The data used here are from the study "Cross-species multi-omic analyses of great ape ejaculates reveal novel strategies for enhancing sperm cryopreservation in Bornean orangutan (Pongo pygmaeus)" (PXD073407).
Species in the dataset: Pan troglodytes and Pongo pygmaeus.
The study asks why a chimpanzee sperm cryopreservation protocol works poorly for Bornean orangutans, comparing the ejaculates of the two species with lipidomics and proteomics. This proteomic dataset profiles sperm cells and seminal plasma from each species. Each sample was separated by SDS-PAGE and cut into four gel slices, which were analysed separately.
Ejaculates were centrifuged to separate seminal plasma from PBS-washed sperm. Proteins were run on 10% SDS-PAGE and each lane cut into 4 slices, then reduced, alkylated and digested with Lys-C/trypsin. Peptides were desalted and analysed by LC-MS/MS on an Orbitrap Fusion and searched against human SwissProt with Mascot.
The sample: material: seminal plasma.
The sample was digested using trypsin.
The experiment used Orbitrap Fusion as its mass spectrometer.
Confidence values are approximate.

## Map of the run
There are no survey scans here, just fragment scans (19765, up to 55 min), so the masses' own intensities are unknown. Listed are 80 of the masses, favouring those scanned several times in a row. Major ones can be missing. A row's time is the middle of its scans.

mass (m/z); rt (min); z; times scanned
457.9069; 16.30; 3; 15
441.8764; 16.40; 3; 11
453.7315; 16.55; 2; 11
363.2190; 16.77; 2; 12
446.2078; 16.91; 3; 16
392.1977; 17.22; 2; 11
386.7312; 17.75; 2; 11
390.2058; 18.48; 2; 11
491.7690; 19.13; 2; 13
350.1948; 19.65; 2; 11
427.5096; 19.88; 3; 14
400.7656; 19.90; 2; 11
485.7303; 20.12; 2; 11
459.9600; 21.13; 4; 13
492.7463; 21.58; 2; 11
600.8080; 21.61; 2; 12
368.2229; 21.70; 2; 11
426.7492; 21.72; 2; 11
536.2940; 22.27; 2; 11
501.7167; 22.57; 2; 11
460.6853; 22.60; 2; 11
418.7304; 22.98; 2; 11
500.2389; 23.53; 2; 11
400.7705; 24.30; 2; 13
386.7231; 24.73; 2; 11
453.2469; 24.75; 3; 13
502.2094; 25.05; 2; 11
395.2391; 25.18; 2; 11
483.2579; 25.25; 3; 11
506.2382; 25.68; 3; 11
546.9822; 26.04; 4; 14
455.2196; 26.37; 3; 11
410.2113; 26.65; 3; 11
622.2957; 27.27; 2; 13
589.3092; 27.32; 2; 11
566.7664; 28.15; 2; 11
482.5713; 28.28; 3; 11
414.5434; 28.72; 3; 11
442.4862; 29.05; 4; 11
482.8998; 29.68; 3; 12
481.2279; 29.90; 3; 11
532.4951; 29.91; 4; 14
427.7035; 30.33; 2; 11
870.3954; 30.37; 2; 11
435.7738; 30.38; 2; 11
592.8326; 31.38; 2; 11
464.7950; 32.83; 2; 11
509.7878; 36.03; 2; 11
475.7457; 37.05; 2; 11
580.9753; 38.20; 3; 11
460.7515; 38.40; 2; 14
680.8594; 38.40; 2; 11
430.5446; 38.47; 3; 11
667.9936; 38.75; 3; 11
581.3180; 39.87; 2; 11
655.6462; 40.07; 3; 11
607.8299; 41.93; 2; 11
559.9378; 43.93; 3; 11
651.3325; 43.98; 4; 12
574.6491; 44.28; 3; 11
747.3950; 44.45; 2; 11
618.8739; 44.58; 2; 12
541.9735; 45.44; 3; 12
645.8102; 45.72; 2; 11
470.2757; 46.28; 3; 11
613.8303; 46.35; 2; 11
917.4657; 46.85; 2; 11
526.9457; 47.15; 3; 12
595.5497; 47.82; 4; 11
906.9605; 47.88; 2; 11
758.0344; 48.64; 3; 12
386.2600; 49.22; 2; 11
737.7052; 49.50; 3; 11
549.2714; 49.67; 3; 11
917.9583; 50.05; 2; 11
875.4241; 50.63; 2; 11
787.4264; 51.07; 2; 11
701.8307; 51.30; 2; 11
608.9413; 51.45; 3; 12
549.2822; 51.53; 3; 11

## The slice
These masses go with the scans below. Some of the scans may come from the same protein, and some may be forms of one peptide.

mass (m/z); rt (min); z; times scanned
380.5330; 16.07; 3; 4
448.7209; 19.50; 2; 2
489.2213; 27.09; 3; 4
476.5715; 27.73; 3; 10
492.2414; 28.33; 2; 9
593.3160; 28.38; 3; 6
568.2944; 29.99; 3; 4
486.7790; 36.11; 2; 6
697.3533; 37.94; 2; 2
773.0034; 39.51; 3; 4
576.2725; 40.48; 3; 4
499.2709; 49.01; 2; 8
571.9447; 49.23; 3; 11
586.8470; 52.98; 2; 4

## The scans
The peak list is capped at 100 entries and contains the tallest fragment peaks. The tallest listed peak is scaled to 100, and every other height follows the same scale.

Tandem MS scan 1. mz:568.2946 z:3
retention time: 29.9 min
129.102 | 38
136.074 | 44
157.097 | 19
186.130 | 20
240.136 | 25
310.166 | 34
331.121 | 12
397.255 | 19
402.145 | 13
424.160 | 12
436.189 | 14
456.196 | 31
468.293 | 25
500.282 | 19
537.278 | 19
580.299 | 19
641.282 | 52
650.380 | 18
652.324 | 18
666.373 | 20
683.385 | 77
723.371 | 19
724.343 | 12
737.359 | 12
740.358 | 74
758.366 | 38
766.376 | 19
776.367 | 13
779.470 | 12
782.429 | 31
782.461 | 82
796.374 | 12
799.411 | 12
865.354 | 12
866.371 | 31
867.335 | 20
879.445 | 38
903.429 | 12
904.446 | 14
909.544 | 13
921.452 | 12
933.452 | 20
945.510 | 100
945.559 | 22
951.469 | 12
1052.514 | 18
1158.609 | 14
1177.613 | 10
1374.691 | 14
Assignments:
397.26  y3
468.29  y4
683.39  y6
782.46  y7
945.51  y8
1158.61  y10
1374.69  y12
723.37  y13(2+)
157.10  b2
758.37  b8
240.14  b3-18
641.28  b7-18
740.36  b8-18
903.43  b9-18
129.10  a2
331.12  int. SEN
136.07  immonium Y
Call: VGTASENVYVNTAHLK (very high)

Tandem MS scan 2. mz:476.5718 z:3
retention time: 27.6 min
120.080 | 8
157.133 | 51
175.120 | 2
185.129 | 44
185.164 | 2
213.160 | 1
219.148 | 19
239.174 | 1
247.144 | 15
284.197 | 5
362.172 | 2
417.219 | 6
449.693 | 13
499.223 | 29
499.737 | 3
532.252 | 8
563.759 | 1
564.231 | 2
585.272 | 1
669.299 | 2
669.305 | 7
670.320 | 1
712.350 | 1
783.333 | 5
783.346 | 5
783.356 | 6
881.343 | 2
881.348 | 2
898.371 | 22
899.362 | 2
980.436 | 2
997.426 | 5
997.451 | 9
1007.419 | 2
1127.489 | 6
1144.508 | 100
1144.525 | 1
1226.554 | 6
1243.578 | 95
Assignments:
175.12  y1
417.22  y3
532.25  y4
669.31  y5
783.35  y6
898.37  y7
449.69  y7(2+)
997.45  y8
499.22  y8(2+)
1144.51  y9
1243.58  y10
185.13  b2
284.20  b3
881.35  y7-17
980.44  y8-17
1127.49  y9-17
563.76  y9-18(2+)
1226.55  y10-17
670.32  y11-17(2+)
157.13  a2
185.16  int. LV-28
213.16  int. LV
219.15  int. VF-28
247.14  int. VF
362.17  int. FVD
120.08  immonium F
Call: ALVFVDNHDNQR (very high)

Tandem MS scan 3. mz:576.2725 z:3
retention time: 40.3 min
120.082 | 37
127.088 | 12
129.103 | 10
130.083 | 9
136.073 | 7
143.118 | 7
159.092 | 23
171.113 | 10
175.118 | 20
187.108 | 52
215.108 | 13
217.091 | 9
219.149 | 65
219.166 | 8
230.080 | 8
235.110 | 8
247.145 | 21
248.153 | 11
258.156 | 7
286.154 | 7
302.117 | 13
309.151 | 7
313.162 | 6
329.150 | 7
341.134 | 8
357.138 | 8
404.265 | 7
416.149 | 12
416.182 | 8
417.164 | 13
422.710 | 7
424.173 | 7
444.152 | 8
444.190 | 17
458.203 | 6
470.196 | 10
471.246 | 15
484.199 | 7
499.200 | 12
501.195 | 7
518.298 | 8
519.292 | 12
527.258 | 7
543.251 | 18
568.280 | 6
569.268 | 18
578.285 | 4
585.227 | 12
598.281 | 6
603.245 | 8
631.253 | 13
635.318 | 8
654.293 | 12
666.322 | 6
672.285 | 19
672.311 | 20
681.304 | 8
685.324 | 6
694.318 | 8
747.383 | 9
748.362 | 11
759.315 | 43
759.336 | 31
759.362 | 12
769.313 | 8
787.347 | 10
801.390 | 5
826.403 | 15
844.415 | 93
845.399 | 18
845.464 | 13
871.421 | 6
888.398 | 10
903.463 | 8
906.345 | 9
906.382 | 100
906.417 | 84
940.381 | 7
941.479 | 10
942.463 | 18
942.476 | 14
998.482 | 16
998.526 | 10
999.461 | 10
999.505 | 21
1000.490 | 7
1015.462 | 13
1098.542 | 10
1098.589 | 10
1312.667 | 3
Assignments:
844.42  y8
422.71  y8(2+)
941.48  y9
471.25  y9(2+)
998.48  y10
329.15  b3
129.10  y1-18
826.40  y8-18
769.31  b7-17
187.11  a2
159.09  immonium W
Call: DVNDWVGPPNNN(deam)GVTK (very low) / DVNDWVGPPN(deam)NNGVTK (very low) / DVNDWVGPPNN(deam)NGVTK (very low)
Same sequence; the site is what is uncertain.

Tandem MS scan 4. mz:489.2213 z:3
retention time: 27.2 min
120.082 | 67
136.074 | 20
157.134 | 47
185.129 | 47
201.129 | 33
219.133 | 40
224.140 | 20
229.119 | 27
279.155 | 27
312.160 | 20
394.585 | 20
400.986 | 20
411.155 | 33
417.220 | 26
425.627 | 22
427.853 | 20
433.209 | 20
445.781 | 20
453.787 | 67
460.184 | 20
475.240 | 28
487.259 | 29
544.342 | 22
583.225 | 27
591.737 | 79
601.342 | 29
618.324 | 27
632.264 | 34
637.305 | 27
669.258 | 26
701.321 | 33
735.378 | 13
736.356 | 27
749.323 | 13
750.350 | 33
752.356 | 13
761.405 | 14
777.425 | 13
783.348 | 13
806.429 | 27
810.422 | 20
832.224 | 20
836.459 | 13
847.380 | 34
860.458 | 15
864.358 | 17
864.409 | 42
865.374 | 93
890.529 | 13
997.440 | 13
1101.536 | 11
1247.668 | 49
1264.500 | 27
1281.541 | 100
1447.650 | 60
Assignments: nothing assigned
Call: no reliable match

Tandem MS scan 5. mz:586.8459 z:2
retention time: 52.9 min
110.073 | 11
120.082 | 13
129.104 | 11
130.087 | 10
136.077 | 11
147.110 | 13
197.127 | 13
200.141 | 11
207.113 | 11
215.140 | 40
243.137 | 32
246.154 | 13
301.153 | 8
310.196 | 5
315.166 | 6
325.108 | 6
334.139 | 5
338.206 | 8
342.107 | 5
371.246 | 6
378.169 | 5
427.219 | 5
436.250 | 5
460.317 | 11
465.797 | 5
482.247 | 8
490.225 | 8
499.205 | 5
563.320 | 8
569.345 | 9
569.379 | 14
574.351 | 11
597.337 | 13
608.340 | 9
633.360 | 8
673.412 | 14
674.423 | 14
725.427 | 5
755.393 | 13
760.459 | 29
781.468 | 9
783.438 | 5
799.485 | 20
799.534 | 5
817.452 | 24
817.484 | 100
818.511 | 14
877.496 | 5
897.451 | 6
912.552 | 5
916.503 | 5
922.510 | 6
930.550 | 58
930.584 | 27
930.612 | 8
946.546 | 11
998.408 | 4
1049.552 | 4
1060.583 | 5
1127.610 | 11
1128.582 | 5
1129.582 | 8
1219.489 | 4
Assignments:
147.11  y1
460.32  y4
574.35  y5
673.41  y6
760.46  y7
817.48  y8
930.55  y9
243.14  b2
130.09  y1-17
912.55  y9-18
338.21  b3-18
215.14  a2
301.15  int. SVN
315.17  int. NSL
Call: ELLGSVNSLLK (very high)

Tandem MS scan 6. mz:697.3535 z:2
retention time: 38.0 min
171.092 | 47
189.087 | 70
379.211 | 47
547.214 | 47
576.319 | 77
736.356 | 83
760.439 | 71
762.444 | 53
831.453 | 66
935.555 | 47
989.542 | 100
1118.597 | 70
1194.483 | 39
Assignments:
576.32  y5
760.44  y7
989.54  y10
1118.60  y11
189.09  b2
Call: STSEGTAALGC(cam)LVK (high)

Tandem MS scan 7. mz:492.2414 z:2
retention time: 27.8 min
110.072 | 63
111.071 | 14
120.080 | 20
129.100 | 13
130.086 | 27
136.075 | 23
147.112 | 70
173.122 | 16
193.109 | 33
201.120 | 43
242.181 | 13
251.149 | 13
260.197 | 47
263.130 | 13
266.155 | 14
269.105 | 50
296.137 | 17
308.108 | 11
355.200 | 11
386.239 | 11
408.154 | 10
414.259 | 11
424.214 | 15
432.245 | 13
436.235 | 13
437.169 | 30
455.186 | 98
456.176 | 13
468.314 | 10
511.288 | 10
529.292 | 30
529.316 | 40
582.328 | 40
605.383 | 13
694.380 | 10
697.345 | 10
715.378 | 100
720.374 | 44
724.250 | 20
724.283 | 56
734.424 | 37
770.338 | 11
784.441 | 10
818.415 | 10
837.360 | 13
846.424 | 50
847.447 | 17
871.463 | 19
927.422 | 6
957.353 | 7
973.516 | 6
Assignments:
147.11  y1
260.20  y2
432.25  y4
529.29  y5
715.38  y6
846.42  y7
269.11  b2
455.19  b3
724.28  b6
837.36  b7
129.10  y1-18
130.09  y1-17
511.29  y5-18
437.17  b3-18
110.07  immonium H
Call: HMWPGDIK (very high)

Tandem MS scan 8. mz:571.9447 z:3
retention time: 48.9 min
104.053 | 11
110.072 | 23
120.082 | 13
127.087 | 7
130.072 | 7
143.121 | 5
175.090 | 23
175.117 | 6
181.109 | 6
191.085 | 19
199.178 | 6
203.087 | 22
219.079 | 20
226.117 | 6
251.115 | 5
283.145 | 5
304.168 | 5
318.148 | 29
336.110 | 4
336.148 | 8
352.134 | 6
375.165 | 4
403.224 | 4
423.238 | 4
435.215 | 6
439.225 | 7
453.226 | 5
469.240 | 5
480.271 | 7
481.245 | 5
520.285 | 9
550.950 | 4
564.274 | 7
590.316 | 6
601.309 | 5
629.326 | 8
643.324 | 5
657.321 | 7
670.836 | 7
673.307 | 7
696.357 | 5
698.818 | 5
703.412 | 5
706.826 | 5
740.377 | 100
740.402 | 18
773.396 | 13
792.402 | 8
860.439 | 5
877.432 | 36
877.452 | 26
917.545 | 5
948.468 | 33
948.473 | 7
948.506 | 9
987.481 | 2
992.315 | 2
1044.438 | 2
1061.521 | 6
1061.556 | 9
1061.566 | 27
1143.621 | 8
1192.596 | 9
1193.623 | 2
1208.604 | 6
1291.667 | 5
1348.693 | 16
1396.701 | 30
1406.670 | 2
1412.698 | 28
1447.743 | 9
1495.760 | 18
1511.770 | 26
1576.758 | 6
Assignments:
175.12  y1
423.24  y3
643.32  y5
740.38  y6
877.43  y7
439.23  y7(2+)
948.47  y8
1061.56  y9
1192.60  y10
1396.70  y12
1495.76  y13
219.08  b2
318.15  b3
375.17  b4
130.07  y2-17(2+)
191.09  a2
304.17  int. VGF
453.23  int. MLAH
104.05  immonium M
110.07  immonium H
120.08  immonium F
Call: M(ox)AVGFMLAHPYGFTR (very high)

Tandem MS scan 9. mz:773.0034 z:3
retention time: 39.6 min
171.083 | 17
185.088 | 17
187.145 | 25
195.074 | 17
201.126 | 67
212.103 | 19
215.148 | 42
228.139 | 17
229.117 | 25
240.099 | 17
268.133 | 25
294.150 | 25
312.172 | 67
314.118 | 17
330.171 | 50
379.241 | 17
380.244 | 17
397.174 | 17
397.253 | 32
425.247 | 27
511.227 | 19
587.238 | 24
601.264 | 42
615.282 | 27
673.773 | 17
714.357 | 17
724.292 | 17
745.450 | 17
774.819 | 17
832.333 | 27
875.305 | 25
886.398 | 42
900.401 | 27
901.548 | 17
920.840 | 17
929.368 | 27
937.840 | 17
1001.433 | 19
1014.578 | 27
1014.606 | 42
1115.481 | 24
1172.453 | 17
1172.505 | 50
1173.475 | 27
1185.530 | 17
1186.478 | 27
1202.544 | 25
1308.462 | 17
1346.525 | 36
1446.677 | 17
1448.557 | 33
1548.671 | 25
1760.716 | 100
Assignments:
886.40  y6
1001.43  y7
1115.48  y8
1172.51  y9
1346.53  y10
673.77  y10(2+)
724.29  y11(2+)
774.82  y12(2+)
832.33  y13(2+)
1760.72  y14
229.12  b2
330.17  b3
1202.54  b11
929.37  y15-17(2+)
425.25  b4-18
1185.53  b11-17
201.13  a2
212.10  int. NP
Call: EVTINPDTTC(pam)GNDWVC(cam)EHR (high)

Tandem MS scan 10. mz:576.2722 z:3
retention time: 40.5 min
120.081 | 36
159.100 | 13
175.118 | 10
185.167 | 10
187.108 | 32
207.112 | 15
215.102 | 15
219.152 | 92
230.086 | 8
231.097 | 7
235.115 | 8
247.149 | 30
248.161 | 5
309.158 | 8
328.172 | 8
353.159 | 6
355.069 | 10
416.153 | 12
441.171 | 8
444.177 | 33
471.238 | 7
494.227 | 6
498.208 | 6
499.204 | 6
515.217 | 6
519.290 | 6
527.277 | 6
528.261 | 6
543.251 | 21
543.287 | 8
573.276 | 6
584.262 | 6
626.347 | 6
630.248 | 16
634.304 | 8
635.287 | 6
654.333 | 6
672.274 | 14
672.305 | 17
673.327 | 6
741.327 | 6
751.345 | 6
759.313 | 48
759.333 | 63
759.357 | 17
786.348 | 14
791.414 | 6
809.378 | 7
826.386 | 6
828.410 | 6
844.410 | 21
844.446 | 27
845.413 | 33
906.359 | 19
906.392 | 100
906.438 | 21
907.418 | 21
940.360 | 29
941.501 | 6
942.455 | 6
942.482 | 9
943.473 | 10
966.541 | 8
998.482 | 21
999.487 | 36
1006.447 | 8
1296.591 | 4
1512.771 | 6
Assignments:
248.16  y2
844.41  y8
471.24  y9(2+)
998.48  y10
215.10  b2
444.18  b4
630.25  b5
786.35  b7
187.11  a2
Call: DVNDWVGPPNNN(deam)GVTK (low) / DVNDWVGPPNN(deam)NGVTK (very low) / DVNDWVGPPN(deam)NNGVTK (very low)
Same sequence; the site is what is uncertain.

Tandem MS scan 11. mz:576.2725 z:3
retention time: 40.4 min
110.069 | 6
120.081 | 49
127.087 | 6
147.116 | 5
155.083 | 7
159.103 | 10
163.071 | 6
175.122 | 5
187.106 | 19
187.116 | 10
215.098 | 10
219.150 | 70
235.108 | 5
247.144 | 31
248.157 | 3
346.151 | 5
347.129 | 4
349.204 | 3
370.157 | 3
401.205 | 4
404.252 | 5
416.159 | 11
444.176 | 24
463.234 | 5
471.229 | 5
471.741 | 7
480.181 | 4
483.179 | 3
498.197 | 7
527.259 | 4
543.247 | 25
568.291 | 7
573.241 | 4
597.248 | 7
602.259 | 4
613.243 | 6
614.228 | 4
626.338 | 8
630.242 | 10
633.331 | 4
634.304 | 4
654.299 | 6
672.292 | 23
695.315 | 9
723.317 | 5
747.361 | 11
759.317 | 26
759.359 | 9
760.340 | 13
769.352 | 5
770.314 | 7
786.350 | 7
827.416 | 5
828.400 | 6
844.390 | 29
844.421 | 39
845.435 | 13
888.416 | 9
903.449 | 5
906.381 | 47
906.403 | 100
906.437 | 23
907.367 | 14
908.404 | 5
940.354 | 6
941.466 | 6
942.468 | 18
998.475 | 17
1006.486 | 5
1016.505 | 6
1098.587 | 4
Assignments:
248.16  y2
404.25  y4
633.33  y6
747.36  y7
844.42  y8
941.47  y9
471.23  y9(2+)
998.48  y10
215.10  b2
444.18  b4
630.24  b5
786.35  b7
187.11  a2
602.26  a5
Call: DVNDWVGPPNNN(deam)GVTK (moderate) / DVNDWVGPPN(deam)NNGVTK (very low) / DVNDWVGPPNN(deam)NGVTK (very low)
Same sequence; the site is what is uncertain.

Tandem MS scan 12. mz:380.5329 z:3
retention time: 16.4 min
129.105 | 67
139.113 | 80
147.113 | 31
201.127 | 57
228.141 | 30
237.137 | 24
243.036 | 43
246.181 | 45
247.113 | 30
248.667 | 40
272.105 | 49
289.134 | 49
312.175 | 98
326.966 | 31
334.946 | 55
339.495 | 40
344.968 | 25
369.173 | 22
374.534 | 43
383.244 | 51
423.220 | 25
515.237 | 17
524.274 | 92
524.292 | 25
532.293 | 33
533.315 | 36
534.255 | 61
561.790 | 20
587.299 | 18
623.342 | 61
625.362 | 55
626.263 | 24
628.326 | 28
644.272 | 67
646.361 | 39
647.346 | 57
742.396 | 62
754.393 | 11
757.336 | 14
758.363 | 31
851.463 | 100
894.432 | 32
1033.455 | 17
Assignments:
147.11  y1
246.18  y2
383.24  y3
248.67  y4(2+)
625.36  y5
851.46  y7
289.13  b2
515.24  b4
644.27  b5
894.43  b7
272.11  b2-17
626.26  b5-18
374.53  prec-18(3+)
Call: C(cam)KPEELHVK (very high)

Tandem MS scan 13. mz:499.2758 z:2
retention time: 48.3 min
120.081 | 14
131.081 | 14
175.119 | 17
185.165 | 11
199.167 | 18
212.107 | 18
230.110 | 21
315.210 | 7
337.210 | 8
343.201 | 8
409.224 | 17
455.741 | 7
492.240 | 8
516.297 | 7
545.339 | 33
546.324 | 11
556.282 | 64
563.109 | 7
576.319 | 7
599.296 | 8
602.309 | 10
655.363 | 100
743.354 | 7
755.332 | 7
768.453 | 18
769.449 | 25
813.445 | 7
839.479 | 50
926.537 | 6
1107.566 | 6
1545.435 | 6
Assignments:
175.12  y1
409.22  y3
556.28  y4
655.36  y5
768.45  y6
839.48  y7
230.11  b3
343.20  b4
212.11  b3-18
131.08  a2
120.08  immonium F
Call: ASALVFFSR (very high)

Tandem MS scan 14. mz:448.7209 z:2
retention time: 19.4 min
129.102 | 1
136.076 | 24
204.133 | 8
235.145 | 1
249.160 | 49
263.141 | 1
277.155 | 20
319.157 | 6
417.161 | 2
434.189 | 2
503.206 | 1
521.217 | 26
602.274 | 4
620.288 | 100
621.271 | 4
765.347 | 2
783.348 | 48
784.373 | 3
Assignments:
204.13  y2
319.16  y3
434.19  y4
521.22  y5
620.29  y6
783.35  y7
277.16  b2
129.10  y1-18
417.16  y4-17
503.21  y5-18
602.27  y6-18
765.35  y7-18
249.16  a2
136.08  immonium Y
Call: IYVSDDGK (very high)

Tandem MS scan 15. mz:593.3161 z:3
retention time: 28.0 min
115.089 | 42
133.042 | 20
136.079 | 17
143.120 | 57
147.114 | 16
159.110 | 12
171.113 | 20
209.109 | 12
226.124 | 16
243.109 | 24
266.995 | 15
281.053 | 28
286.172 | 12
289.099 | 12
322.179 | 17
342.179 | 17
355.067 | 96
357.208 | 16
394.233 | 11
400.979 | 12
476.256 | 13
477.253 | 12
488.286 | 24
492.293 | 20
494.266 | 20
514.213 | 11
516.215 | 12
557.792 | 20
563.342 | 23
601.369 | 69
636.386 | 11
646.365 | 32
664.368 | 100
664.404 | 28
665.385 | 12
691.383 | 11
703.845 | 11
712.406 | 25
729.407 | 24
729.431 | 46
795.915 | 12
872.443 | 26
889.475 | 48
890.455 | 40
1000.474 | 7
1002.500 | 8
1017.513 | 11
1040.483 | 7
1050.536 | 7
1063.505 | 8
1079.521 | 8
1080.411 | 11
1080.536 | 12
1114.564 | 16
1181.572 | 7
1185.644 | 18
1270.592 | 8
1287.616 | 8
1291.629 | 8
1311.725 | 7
Assignments:
147.11  y1
488.29  y4
601.37  y5
729.43  y6
1017.51  y8
1114.56  y9
557.79  y9(2+)
171.11  b2
492.29  b5
664.37  b7
889.48  b9
357.21  y3-17
712.41  y6-17
872.44  y7-17
1000.47  y8-17
703.85  y12-17(2+)
795.92  y14-17(2+)
646.37  b7-18
143.12  a2
636.39  a7
243.11  int. NQ
289.10  int. QC(cam)
342.18  int. NQV
133.04  immonium C(cam)
Call: GIIAHATPQC(cam)QINQVK (very high)

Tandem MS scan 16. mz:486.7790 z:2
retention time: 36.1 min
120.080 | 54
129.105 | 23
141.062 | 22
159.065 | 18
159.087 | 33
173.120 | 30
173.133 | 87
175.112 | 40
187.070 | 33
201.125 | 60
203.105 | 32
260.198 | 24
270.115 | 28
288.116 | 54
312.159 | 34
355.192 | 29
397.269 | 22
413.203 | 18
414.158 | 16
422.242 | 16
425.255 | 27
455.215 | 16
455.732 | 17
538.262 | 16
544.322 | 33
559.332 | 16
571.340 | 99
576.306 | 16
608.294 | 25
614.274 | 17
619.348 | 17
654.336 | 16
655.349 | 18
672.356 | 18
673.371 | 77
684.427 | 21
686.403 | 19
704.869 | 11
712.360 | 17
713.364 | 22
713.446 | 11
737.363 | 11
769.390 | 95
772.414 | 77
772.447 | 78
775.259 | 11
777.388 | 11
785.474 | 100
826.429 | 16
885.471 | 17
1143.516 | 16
Assignments:
260.20  y2
544.32  y4
673.37  y5
772.45  y6
201.13  b2
576.31  b5
713.36  b6
655.35  y5-18
120.08  immonium F
Call: SLVEFHLK (very high)

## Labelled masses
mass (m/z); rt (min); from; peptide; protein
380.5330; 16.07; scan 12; C(cam)KPEELHVK; DEFB126
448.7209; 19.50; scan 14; IYVSDDGK; AMY2A
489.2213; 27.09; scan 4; not assigned; -
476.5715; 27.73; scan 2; ALVFVDNHDNQR; AMY2A
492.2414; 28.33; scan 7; HMWPGDIK; AMY2A
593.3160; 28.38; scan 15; GIIAHATPQC(cam)QINQVK; PLA1A
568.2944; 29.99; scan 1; VGTASENVYVNTAHLK; CTSC
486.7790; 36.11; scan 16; SLVEFHLK; PLA1A
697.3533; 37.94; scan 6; STSEGTAALGC(cam)LVK; a variant or close relative of IGHG1 isoform 1 (A0A2J8IYE7)
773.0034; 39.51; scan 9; EVTINPDTTC(pam)GNDWVC(cam)EHR; AMY2A
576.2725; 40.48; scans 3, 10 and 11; DVNDWVGPPNNN(deam)GVTK (site uncertain); AMY2A
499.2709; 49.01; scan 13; ASALVFFSR; NAGA
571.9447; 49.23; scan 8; M(ox)AVGFMLAHPYGFTR; AMY2A
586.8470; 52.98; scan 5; ELLGSVNSLLK; SIL1

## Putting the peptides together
- Scans 2, 7, 8, 9, 10, 11 and 14: 6 peptides of Alpha-amylase (AMY2A, H2PZI5, Pan troglodytes). These scans cover residues 216-223, 307-318, 338-352, 368-402 and 482-489 of its 511 residues. Scan 3 may belong here too.
- Scans 15 and 16: 2 peptides of Phospholipase A1 member A (PLA1A, A0A6D2WEQ9, Pan troglodytes). These scans cover residues 341-348 and 383-398 of its 456 residues.